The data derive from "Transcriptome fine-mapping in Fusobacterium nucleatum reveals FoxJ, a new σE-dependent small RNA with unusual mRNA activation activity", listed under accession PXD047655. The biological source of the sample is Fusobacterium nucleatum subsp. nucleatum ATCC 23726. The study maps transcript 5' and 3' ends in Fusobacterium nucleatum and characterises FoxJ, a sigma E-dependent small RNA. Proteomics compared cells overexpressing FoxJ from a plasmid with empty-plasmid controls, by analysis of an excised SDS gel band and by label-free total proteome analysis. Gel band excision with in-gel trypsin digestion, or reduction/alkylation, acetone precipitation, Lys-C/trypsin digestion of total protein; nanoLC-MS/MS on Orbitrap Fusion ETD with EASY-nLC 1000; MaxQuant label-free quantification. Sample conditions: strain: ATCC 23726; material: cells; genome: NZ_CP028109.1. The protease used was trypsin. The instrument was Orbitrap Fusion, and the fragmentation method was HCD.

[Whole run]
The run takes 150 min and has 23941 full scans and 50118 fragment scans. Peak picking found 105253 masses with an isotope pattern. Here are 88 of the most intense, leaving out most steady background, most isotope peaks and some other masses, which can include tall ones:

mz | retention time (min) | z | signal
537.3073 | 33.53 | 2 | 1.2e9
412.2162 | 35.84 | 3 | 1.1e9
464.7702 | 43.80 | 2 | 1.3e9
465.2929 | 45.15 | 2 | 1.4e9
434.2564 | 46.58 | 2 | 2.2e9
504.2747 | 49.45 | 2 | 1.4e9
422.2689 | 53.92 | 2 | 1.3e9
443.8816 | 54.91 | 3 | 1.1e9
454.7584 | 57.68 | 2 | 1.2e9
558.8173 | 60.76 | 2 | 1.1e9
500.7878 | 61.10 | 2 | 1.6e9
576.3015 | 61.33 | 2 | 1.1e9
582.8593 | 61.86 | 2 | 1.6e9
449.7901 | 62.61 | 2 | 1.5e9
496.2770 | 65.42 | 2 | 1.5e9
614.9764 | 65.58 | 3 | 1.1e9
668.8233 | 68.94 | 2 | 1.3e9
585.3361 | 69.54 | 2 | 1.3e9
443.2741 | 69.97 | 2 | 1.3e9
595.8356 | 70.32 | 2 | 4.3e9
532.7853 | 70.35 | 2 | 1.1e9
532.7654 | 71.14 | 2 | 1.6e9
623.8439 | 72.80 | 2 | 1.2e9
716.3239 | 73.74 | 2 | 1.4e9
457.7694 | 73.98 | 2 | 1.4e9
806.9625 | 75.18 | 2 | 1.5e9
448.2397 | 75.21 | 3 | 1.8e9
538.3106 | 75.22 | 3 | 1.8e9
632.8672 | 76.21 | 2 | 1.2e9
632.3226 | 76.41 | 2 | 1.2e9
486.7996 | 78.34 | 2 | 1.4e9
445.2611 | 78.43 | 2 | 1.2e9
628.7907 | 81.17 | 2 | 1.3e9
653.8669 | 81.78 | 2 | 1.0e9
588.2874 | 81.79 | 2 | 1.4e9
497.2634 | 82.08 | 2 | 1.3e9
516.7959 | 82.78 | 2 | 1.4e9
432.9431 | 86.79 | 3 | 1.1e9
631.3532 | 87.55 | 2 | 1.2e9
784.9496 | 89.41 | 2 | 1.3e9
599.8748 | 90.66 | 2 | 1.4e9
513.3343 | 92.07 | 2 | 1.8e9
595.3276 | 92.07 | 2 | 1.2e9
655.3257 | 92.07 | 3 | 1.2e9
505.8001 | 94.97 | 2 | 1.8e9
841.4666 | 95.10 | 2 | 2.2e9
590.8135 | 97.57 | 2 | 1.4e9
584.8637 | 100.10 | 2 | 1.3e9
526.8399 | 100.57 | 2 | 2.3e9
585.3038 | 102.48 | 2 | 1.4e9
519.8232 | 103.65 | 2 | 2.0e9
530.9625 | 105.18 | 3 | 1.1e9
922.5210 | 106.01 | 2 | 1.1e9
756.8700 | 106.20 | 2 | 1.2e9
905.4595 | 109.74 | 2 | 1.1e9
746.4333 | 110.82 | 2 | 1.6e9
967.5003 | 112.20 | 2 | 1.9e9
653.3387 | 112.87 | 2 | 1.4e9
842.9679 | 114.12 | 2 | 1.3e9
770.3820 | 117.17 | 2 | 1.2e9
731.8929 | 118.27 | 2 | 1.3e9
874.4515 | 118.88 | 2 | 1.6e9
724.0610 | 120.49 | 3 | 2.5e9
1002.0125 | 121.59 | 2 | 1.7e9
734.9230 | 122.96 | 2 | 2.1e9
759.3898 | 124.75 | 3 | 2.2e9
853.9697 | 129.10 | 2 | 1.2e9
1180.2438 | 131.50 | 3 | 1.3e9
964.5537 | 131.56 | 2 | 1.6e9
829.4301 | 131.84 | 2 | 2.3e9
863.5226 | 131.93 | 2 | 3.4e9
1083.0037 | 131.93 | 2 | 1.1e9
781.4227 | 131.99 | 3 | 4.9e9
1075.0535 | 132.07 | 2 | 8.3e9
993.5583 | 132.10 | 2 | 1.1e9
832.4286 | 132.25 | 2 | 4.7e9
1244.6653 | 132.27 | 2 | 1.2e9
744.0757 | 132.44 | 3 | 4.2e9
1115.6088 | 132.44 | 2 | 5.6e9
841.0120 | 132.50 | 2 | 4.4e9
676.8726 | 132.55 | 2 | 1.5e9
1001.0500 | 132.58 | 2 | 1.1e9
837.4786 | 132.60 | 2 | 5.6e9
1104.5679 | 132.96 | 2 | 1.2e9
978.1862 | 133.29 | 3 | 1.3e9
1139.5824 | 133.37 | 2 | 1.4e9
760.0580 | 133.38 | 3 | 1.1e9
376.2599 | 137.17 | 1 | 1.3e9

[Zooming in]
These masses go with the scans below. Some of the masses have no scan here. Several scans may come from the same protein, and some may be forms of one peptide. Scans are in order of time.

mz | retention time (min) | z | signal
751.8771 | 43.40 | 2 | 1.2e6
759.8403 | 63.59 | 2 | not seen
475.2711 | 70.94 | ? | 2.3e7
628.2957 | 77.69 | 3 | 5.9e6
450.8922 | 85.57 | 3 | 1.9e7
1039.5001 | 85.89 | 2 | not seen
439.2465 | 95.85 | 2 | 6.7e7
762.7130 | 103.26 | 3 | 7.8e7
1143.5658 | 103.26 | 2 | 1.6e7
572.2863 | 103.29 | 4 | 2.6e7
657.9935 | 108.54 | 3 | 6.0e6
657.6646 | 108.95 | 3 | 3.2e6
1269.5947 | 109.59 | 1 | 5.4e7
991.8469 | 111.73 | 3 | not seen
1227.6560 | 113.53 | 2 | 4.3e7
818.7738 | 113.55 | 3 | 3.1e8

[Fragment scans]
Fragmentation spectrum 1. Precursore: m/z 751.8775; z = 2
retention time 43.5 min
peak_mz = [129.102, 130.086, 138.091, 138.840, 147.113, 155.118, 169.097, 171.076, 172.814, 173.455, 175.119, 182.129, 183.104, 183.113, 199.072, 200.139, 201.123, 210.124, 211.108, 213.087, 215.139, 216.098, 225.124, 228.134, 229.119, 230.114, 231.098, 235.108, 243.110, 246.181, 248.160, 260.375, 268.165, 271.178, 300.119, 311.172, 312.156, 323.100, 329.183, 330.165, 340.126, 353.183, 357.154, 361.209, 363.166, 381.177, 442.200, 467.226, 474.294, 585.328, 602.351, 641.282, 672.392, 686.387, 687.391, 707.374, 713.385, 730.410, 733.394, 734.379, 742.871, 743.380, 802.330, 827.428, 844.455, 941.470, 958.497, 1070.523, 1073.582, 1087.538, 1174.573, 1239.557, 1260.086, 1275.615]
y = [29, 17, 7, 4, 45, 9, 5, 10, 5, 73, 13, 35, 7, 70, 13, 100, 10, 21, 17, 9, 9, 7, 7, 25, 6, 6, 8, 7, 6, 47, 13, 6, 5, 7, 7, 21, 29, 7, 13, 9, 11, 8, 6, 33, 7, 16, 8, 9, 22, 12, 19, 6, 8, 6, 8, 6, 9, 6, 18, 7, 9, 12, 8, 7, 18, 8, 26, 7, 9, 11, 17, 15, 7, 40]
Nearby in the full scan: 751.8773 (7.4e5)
Proposed peptide: QVTSENNQQLDVK (99%)
From: Uncharacterized protein (HMPREF0397_1027, D5RCU2)
Fragment ions: y1 147.113 | y2 246.181 | y3 361.209 | y4 474.294 | y5 602.351 | y6 730.410 | y7 844.455 | y8 958.497 | y9 1087.538 | y10 1174.573 | y11 1275.615 | b2 228.134 | b3 329.183 | y1-H2O 129.102 | y1-NH3 130.086 | y5-NH3 585.328 | y6-NH3 713.385 | y7-NH3 827.428 | y8-NH3 941.470 | b2-H2O 210.124 | b2-NH3 211.108 | b3-H2O 311.172 | b3-NH3 312.156 | b11-H2O 1239.557 | a2 200.139 | p-H2O++ 742.871 | internal-VT-H2O 183.113 | internal-VT 201.123 | internal-LD 229.119 | internal-NQ 243.110 | internal-NNQ 357.154

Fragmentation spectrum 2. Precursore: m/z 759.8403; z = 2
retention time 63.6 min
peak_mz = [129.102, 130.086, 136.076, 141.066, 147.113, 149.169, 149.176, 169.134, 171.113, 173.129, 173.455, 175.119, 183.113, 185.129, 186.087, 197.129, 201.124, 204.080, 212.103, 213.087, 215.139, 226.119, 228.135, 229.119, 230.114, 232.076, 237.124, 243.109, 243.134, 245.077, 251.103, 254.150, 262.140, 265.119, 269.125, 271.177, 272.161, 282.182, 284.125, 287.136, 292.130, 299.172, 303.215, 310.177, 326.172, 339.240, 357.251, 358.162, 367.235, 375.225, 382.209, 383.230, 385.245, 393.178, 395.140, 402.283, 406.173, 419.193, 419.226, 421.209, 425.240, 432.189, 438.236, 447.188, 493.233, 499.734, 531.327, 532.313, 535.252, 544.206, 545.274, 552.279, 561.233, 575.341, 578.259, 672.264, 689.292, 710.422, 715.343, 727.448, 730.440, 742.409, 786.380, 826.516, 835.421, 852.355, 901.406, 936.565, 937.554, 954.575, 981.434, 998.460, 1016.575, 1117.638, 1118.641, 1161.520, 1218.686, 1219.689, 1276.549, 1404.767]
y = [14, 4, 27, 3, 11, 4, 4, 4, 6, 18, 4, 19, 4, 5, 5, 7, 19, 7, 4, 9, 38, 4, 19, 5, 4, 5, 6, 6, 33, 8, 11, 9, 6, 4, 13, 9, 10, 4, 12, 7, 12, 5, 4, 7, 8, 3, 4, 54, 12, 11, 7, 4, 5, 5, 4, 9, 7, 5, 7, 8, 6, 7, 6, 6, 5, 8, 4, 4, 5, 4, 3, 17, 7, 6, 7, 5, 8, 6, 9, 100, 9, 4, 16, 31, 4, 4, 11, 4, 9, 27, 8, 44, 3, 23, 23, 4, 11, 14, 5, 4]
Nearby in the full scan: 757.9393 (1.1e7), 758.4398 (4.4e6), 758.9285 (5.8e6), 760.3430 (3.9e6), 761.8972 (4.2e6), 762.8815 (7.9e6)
Proposed peptide: IEDYPN[Deamidated]AYNQYK (99%)
From: DegT/DnrJ/EryC1/StrS aminotransferase family protein (HMPREF0397_1958, D5RFH3)
Fragment ions: y1 147.113 | y2 310.177 | y3 438.236 | y4 552.279 | y5 715.343 | y6 786.380 | y7 901.406 | y8 998.460 | y8++ 499.734 | y9 1161.520 | y10 1276.549 | b2 243.134 | b3 358.162 | y1-H2O 129.102 | y1-NH3 130.086 | y3-NH3 421.209 | y4-NH3 535.252 | y8-NH3 981.434 | a2 215.139 | internal-PN[Deamidated]A 284.125 | internal-YNQ 406.173 | internal-YPN[Deamidated]A 447.188 | internal-PN[Deamidated]AYN 561.233 | internal-PN[Deamidated]AYNQ 689.292 | Imm-Y 136.076

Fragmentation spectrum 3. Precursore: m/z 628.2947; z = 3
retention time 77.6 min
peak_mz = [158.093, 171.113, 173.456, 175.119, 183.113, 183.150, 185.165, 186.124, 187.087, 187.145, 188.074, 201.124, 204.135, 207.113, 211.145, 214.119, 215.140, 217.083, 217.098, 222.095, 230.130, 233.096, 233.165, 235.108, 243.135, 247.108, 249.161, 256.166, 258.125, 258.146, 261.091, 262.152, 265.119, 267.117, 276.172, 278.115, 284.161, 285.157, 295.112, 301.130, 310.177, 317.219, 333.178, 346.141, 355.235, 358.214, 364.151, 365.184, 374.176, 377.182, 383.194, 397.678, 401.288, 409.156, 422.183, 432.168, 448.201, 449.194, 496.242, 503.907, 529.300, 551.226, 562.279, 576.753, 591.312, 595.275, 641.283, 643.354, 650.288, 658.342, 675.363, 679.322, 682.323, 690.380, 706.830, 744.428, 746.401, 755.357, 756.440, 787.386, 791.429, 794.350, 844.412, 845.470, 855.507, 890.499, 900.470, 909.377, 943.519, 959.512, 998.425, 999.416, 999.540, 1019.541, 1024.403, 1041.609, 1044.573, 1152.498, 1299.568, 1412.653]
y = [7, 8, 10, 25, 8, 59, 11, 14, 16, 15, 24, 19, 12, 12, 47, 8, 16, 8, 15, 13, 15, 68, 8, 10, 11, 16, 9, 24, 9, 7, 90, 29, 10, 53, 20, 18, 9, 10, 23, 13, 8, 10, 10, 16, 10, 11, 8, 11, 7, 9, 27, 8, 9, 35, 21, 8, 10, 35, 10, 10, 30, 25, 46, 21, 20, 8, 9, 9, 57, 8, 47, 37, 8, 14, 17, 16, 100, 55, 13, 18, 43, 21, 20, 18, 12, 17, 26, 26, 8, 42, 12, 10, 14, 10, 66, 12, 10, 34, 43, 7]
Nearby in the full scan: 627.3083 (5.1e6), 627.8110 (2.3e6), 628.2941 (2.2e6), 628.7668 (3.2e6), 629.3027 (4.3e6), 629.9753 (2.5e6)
Proposed peptide: MELPIFKDDDKESC[Carbamidomethyl]R (99%)
From: DegT/DnrJ/EryC1/StrS aminotransferase family protein (HMPREF0397_1958, D5RFH3)
Fragment ions: y1 175.119 | y3 422.183 | y4 551.226 | y5 679.322 | y6 794.350 | y6++ 397.678 | y7 909.377 | y8 1024.403 | y9 1152.498 | y9++ 576.753 | y10 1299.568 | y10++ 650.288 | y11 1412.653 | y11++ 706.830 | y12++ 755.357 | y12+++ 503.907 | b2 261.091 | b3 374.176 | y1-NH3 158.093 | y10-H2O++ 641.283 | a2 233.096 | internal-PIF 358.214
Probably co-isolated: AAIVIEEPDLGK/2 at m/z 627.85, with y2 204.135 | b3 256.166 | y3 317.219 | b4 355.235 | y5 529.300 | y6 658.342 | y7 787.386 | y8 900.470 | y9 999.540

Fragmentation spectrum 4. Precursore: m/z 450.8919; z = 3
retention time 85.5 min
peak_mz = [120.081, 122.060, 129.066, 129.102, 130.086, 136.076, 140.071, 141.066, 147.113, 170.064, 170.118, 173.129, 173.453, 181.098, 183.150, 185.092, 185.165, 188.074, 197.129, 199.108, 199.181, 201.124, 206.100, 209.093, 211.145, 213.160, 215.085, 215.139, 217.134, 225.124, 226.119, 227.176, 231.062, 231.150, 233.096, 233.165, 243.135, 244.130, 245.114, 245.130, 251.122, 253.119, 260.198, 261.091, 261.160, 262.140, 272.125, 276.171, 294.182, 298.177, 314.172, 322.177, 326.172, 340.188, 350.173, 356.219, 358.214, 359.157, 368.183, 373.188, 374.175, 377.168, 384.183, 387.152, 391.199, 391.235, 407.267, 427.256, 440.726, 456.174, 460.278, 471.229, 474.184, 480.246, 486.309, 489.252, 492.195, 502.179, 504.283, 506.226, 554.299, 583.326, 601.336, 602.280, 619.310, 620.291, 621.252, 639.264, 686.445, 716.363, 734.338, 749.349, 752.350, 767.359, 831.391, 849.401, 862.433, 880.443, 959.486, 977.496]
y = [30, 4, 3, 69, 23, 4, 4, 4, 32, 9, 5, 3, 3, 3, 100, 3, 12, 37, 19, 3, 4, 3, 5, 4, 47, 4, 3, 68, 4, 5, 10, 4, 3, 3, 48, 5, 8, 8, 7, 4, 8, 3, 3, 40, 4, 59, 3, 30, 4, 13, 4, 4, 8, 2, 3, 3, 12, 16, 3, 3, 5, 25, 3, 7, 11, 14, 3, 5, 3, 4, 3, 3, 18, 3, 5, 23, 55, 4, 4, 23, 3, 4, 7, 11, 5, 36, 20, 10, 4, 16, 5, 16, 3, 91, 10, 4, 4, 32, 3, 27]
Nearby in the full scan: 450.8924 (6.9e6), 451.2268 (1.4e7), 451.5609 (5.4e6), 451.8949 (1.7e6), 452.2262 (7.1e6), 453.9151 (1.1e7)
Compared with scan 3, this peptide measures about 532.21 Da lighter. The peaks in common include scan 3's b2 and b3. Shifted by that mass: scan 3's y5 to 147.113 (y1 here), y6 to 262.140 (y2 here), y7 to 377.168 (y3 here), y8 to 492.195 (y4 here), y9 to 620.291 (y5 here).
Proposed peptide: MELPIFKDDDK (99%)
From: DegT/DnrJ/EryC1/StrS aminotransferase family protein (HMPREF0397_1958, D5RFH3)
Fragment ions: y1 147.113 | y2 262.140 | y3 377.168 | y4 492.195 | y5 620.291 | y6 767.359 | y6++ 384.183 | y7 880.443 | y7++ 440.726 | y8 977.496 | y8++ 489.252 | b2 261.091 | b3 374.175 | b4 471.229 | y1-H2O 129.102 | y1-NH3 130.086 | y2-H2O 244.130 | y2-NH3 245.114 | y3-H2O 359.157 | y4-H2O 474.184 | y5-H2O 602.280 | y6-H2O 749.349 | y7-H2O 862.433 | y8-H2O 959.486 | y8-H2O++ 480.246 | a2 233.096 | internal-LP-CO 183.150 | internal-LP 211.145 | internal-EL-CO 215.139 | internal-EL-H2O 225.124 | internal-DD 231.062 | internal-IF-CO 233.165 | internal-EL 243.135 | internal-IF 261.160 | internal-FK 276.171 | internal-ELP-H2O 322.177 | internal-ELP 340.188 | internal-PIF 358.214 | internal-FKD 391.199 | internal-PIFK 486.309 | internal-IFKD 504.283 | internal-FKDD 506.226 | internal-PIFKD 601.336 | internal-PIFKDD 716.363 | Imm-F 120.081

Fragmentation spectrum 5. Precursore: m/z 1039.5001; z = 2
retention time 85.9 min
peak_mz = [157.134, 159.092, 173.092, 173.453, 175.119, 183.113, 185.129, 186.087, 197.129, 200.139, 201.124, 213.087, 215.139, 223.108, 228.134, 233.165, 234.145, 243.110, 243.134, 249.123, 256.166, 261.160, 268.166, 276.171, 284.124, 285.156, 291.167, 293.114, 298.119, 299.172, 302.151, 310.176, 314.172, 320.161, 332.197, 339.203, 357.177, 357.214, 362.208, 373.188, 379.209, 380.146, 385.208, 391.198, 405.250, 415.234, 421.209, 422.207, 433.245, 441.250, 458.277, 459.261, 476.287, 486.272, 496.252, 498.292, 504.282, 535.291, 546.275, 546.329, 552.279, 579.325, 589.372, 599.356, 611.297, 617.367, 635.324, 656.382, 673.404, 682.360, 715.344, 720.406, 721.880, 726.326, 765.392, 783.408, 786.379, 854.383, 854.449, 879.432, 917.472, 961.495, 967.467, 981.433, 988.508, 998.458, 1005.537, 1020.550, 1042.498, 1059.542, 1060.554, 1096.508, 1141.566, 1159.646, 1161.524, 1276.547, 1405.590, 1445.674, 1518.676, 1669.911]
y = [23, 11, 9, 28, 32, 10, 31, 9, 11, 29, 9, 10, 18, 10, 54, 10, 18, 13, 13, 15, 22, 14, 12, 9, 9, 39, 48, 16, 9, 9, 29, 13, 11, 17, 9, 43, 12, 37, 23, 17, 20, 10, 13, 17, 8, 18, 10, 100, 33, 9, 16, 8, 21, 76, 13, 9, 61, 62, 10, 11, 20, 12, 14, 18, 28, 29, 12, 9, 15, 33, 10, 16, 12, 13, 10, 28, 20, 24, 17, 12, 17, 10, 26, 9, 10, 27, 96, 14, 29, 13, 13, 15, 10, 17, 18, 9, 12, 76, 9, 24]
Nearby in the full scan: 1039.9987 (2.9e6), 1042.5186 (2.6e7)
Compared with scan 2, the neutral mass is about 559.32 Da heavier. Shared peaks include that scan's y2, y4, y5, y6, y8, y9 and y10. Moved by the same mass: that scan's b3 to 917.472 (b8 here).
Proposed peptide: NLGFKIEDYPN[Deamidated]AYNQYK (98%)
From: DegT/DnrJ/EryC1/StrS aminotransferase family protein (HMPREF0397_1958, D5RFH3)
Fragment ions: y2 310.176 | y4 552.279 | y5 715.344 | y6 786.379 | y8 998.458 | y9 1161.524 | y10 1276.547 | y11 1405.590 | y12 1518.676 | b2 228.134 | b3 285.156 | b6 673.404 | b8 917.472 | y3-NH3 421.209 | y8-NH3 981.433 | b6-NH3 656.382 | a2 200.139

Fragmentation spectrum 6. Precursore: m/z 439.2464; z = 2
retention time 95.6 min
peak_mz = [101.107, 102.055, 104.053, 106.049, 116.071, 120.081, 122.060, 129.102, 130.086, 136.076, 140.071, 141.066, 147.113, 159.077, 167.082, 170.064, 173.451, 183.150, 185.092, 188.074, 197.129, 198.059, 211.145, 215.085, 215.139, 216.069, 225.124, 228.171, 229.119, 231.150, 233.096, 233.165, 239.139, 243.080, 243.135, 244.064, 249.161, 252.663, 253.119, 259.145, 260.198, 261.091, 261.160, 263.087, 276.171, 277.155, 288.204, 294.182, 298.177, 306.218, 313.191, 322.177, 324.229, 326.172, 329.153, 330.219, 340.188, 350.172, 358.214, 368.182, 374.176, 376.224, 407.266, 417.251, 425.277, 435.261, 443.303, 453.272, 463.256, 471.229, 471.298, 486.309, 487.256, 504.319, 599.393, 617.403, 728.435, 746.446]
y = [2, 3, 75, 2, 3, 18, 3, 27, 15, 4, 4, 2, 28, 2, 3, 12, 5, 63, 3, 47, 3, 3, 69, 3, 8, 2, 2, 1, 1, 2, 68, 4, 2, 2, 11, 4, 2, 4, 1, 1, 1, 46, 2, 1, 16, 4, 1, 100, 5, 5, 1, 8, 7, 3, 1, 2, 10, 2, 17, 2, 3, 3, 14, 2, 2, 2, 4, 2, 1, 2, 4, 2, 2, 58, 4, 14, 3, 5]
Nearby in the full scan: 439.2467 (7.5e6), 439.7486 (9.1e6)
Compared with scan 4, this peptide measures about 473.18 Da lighter. The peaks in common include that scan's b2, b3, b4 and y1. Shifted by that mass, divided by the ion's charge: scan 4's y6 to 294.182 (y2 here), y7 to 407.266 (y3 here), y8 to 504.319 (y4 here), y8++ to 252.663 (y4++ here).
Proposed peptide: MELPIFK (99%)
From: DegT/DnrJ/EryC1/StrS aminotransferase family protein (HMPREF0397_1958, D5RFH3)
Fragment ions: y1 147.113 | y2 294.182 | y3 407.266 | y4 504.319 | y4++ 252.663 | y5 617.403 | y6 746.446 | b2 261.091 | b3 374.176 | b4 471.229 | y1-H2O 129.102 | y1-NH3 130.086 | y2-H2O 276.171 | y2-NH3 277.155 | y4-H2O 486.309 | y6-H2O 728.435 | b2-H2O 243.080 | a2 233.096 | internal-LP-CO 183.150 | internal-LP 211.145 | internal-EL-CO 215.139 | internal-EL-H2O 225.124 | internal-IF-CO 233.165 | internal-EL 243.135 | internal-IF 261.160 | internal-ELP-H2O 322.177 | internal-LPI 324.229 | internal-ELP 340.188 | internal-PIF 358.214 | internal-ELPI 453.272 | internal-LPIF 471.298 | Imm-K 101.107 | Imm-E 102.055 | Imm-M 104.053 | Imm-F 120.081

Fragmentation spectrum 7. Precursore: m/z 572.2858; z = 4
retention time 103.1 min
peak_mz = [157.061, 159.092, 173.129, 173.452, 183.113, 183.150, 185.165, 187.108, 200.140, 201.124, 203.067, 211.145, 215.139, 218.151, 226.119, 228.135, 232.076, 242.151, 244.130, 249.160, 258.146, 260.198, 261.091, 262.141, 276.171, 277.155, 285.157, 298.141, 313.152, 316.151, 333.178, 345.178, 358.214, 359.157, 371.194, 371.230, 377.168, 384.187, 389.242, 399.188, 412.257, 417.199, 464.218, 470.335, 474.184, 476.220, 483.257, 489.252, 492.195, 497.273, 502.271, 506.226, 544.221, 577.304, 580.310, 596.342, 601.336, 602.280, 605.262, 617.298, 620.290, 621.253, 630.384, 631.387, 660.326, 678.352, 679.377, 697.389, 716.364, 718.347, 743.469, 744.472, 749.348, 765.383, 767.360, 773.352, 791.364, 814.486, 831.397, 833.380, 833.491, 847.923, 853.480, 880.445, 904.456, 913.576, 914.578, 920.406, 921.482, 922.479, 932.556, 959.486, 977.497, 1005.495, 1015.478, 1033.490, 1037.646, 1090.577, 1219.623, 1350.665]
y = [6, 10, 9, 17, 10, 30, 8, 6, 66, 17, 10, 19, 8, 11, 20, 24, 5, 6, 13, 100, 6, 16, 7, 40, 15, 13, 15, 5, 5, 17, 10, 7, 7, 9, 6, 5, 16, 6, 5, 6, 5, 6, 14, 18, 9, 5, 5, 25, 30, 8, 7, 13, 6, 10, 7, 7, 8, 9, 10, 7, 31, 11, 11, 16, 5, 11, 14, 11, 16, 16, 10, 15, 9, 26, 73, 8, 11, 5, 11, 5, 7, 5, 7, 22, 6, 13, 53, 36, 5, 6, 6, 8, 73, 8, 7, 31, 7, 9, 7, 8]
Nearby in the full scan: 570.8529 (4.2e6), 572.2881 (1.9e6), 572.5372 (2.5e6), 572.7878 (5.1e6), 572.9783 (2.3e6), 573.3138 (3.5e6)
Relative to scan 4, this peptide measures about 935.46 Da heavier. Recurring here: scan 4's y3, y4, y5, y6, y6++, y7, y8 and y8++.
Proposed peptide: YLSDLTDKMELPIFKDDDK (99%)
From: DegT/DnrJ/EryC1/StrS aminotransferase family protein (HMPREF0397_1958, D5RFH3)
Fragment ions: y2 262.141 | y3 377.168 | y4 492.195 | y5 620.290 | y6 767.360 | y6++ 384.187 | y7 880.445 | y8 977.497 | y8++ 489.252 | y9 1090.577 | y10 1219.623 | y11 1350.665 | y14++ 847.923 | y15++ 904.456 | y17++ 1005.495 | b2 277.155 | y2-H2O 244.130 | y3-H2O 359.157 | y4-H2O 474.184 | y5-H2O 602.280 | y6-H2O 749.348 | y8-H2O 959.486 | a2 249.160 | internal-LSD-H2O 298.141 | internal-LSD 316.151 | internal-TDK 345.178 | internal-PIF 358.214 | internal-SDLT 417.199 | internal-TDKM 476.220 | internal-KMEL 502.271 | internal-FKDD 506.226 | internal-PIFKD 601.336 | internal-PIFKDD 716.364
Probably co-isolated: VPQSALTVGVSTIMDAK/3 at m/z 572.98, with y2 218.151 | y3 333.178 | y4 464.218 | b5 483.257 | y5 577.304 | b6 596.342 | y6 678.352 | b7 697.389 | y7 765.383 | b9 853.480

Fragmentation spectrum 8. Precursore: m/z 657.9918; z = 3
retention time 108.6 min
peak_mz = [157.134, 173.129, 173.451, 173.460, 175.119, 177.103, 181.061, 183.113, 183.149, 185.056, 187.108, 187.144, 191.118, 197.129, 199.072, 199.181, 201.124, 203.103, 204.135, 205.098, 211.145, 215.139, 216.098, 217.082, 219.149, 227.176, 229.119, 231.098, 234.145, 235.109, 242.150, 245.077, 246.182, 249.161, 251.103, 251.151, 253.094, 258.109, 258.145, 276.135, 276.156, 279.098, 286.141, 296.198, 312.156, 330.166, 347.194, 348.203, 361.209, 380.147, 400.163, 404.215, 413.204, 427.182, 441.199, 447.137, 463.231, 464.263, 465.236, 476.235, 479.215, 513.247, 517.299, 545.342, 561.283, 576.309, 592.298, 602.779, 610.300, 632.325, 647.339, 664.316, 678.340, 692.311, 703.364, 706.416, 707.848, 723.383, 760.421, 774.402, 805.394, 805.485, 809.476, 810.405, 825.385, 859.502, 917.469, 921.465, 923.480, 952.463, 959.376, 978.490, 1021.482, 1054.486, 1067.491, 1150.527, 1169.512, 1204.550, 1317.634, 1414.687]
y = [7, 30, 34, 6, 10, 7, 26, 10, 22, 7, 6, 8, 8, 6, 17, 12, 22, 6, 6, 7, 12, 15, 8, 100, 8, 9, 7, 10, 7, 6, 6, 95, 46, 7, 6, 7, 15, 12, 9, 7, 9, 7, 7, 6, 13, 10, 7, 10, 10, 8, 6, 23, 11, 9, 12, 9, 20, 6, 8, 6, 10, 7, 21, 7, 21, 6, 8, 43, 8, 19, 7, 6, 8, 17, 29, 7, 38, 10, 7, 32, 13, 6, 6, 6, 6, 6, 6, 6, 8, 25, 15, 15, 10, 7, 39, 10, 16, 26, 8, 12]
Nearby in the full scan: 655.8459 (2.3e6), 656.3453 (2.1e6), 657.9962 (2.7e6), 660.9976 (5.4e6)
Proposed peptide: N[Deamidated]EISLPLHDFLSEDDVK (95%)
From: DegT/DnrJ/EryC1/StrS aminotransferase family protein (HMPREF0397_1958, D5RFH3)
Fragment ions: y2 246.182 | y3 361.209 | y4 476.235 | y6 692.311 | y7 805.394 | y8 952.463 | y9 1067.491 | y10 1204.550 | y10++ 602.779 | y11 1317.634 | y12 1414.687 | y12++ 707.848 | b2 245.077 | b4-H2O 427.182 | a2 217.082 | a3 330.166 | internal-PLH 348.203 | internal-HDF 400.163 | internal-SEDD 447.137 | internal-PLHD 463.231 | internal-LHDF 513.247 | internal-PLHDF 610.300 | internal-PLHDFL 723.383

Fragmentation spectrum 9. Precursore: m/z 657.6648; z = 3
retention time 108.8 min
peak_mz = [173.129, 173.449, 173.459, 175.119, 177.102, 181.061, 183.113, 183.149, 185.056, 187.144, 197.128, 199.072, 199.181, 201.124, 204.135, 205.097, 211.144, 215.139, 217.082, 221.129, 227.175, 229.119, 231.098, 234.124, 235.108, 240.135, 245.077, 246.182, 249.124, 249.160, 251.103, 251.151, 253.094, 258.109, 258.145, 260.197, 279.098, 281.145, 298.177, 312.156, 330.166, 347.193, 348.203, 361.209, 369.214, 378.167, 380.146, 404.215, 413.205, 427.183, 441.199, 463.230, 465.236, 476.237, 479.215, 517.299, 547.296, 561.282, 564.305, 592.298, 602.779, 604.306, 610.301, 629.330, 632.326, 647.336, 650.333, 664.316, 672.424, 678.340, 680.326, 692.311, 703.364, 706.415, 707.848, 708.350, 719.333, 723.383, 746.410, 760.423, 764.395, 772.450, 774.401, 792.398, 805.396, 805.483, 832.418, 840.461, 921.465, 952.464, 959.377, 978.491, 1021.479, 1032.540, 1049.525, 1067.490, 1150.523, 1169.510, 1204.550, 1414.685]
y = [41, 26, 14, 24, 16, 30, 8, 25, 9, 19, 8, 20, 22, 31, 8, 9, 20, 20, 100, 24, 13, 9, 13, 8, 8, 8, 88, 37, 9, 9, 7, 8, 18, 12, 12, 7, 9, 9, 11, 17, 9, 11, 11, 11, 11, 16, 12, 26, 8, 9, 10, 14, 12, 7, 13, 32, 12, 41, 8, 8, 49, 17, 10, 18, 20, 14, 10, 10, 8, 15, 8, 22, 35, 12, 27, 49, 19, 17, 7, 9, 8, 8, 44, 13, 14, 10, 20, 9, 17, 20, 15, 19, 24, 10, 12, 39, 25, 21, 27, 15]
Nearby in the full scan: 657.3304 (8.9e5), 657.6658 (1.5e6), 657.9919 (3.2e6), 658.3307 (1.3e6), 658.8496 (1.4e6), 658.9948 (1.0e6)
Relative to scan 8, this peptide measures about 0.98 Da lighter. The peaks in common include that scan's y6, y7, y8, y9, y10, y10++, y12 and y12++.
Proposed peptide: NEISLPLHDFLSEDDVK (99%)
From: DegT/DnrJ/EryC1/StrS aminotransferase family protein (HMPREF0397_1958, D5RFH3)
Fragment ions: y2 246.182 | y3 361.209 | y4 476.237 | y6 692.311 | y7 805.396 | y8 952.464 | y9 1067.490 | y10 1204.550 | y10++ 602.779 | y12 1414.685 | y12++ 707.848 | y13++ 764.395 | b4-NH3 427.183

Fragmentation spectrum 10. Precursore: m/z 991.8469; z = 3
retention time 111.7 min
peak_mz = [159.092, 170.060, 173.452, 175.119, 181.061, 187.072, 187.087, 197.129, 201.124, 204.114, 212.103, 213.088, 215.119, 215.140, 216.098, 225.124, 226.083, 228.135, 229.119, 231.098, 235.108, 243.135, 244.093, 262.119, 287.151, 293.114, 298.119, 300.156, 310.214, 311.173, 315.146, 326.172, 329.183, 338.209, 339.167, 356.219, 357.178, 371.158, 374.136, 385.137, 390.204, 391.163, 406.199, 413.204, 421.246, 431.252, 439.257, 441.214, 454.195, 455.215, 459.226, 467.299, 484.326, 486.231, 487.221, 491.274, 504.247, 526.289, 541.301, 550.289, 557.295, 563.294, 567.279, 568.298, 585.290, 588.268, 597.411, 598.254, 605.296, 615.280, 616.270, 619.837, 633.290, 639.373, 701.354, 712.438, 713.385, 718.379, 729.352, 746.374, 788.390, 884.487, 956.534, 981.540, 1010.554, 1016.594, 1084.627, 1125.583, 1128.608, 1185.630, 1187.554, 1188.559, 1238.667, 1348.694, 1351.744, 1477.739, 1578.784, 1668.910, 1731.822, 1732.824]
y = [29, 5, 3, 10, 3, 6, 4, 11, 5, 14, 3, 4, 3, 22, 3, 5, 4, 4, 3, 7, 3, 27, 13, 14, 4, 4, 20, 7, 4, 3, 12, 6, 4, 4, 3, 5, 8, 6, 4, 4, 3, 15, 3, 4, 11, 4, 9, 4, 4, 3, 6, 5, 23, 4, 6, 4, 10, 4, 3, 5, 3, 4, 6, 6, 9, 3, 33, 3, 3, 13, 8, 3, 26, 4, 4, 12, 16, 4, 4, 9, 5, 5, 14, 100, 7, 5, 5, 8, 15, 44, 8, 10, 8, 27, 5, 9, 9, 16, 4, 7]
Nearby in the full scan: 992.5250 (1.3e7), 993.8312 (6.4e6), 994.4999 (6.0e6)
Proposed peptide: none found

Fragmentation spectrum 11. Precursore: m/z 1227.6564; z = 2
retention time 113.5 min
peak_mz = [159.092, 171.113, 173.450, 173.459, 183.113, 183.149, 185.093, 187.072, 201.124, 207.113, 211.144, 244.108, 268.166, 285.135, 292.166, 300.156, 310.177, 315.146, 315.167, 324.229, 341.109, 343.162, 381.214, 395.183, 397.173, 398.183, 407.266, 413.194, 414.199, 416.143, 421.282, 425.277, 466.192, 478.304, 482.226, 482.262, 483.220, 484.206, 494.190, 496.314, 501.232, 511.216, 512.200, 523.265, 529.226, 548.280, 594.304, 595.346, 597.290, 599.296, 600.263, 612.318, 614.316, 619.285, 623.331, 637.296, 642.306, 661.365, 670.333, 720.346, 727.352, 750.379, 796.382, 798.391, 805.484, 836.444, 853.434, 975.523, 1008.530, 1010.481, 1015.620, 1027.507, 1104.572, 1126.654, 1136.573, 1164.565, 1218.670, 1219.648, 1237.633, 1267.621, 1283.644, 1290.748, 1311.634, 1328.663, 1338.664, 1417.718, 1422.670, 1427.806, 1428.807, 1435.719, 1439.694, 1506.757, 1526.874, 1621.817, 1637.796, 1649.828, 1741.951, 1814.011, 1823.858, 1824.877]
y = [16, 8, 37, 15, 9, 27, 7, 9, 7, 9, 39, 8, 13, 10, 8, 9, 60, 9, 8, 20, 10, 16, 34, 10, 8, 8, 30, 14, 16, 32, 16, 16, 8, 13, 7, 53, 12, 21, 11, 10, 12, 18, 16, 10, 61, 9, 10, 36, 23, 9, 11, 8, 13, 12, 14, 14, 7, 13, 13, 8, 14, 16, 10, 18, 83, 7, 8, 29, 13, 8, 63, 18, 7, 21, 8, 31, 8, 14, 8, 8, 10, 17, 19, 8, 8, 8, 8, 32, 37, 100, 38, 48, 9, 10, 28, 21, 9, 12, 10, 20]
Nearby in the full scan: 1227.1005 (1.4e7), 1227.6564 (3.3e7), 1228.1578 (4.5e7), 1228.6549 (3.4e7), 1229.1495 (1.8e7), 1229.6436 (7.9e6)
Proposed peptide: LGENDIATNVHFQPLPLLTAYK (99%)
From: DegT/DnrJ/EryC1/StrS aminotransferase family protein (HMPREF0397_1958, D5RFH3)
Fragment ions: y2 310.177 | y3 381.214 | y4 482.262 | y5 595.346 | y7 805.484 | y9 1015.620 | y11 1290.748 | y12 1427.806 | y13 1526.874 | y15 1741.951 | b2 171.113 | b3 300.156 | b4 414.199 | b5 529.226 | b6 642.306 | b10 1027.507 | b11 1164.565 | b12 1311.634 | b13 1439.694 | b13++ 720.346 | b15 1649.828 | y2-H2O 292.166 | y10-NH3 1126.654 | b4-NH3 397.173 | b5-H2O 511.216 | b5-NH3 512.200 | b8-H2O 796.382 | b10-NH3 1010.481 | b13-NH3 1422.670 | a5 501.232 | a6 614.316 | a11 1136.573 | a12 1283.644 | internal-TNV 315.167 | internal-LPL 324.229 | internal-NDI 343.162 | internal-HFQ 413.194 | internal-GEND 416.143 | internal-PLPL 421.282 | internal-PLLT 425.277 | internal-PLLTA 496.314 | y12 M+1 1428.807
Probably co-isolated: WGATTLWMAPAYEGTGVIAGSASR/2 at m/z 1227.10, with b2 244.108 | b3 315.146 | y6 548.280 | y7 661.365 | y11 975.523 | y12 1104.572 | y13 1267.621 | y14 1338.664 | y15 1435.719 | y16 1506.757 | y17 1637.796

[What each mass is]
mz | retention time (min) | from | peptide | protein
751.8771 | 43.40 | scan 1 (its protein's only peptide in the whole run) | QVTSENNQQLDVK | Uncharacterized protein (D5RCU2) (rests on one peptide)
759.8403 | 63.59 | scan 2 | IEDYPN[Deamidated]AYNQYK | DegT/DnrJ/EryC1/StrS aminotransferase family protein (D5RFH3)
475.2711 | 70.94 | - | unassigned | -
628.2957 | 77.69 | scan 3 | MELPIFKDDDKESC[Carbamidomethyl]R | DegT/DnrJ/EryC1/StrS aminotransferase family protein (D5RFH3)
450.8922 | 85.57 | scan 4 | MELPIFKDDDK | DegT/DnrJ/EryC1/StrS aminotransferase family protein (D5RFH3)
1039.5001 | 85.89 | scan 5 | NLGFKIEDYPN[Deamidated]AYNQYK | DegT/DnrJ/EryC1/StrS aminotransferase family protein (D5RFH3)
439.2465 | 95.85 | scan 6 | MELPIFK | DegT/DnrJ/EryC1/StrS aminotransferase family protein (D5RFH3)
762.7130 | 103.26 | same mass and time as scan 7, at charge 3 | YLSDLTDKMELPIFKDDDK | DegT/DnrJ/EryC1/StrS aminotransferase family protein (D5RFH3)
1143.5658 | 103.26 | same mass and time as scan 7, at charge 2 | YLSDLTDKMELPIFKDDDK | DegT/DnrJ/EryC1/StrS aminotransferase family protein (D5RFH3)
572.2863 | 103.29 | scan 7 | YLSDLTDKMELPIFKDDDK | DegT/DnrJ/EryC1/StrS aminotransferase family protein (D5RFH3)
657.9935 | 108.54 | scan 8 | N[Deamidated]EISLPLHDFLSEDDVK | DegT/DnrJ/EryC1/StrS aminotransferase family protein (D5RFH3)
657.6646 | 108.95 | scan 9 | NEISLPLHDFLSEDDVK | DegT/DnrJ/EryC1/StrS aminotransferase family protein (D5RFH3)
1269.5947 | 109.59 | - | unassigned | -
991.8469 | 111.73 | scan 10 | unassigned | -
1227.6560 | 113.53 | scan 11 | LGENDIATNVHFQPLPLLTAYK | DegT/DnrJ/EryC1/StrS aminotransferase family protein (D5RFH3)
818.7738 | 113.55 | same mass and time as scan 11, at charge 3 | LGENDIATNVHFQPLPLLTAYK | DegT/DnrJ/EryC1/StrS aminotransferase family protein (D5RFH3)

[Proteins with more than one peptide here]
- Scans 2, 3, 4, 5, 6, 7, 8, 9 and 11: 8 peptides of DegT/DnrJ/EryC1/StrS aminotransferase family protein (HMPREF0397_1958, D5RFH3). These scans cover residues 300-322 and 344-399 of its 409 residues.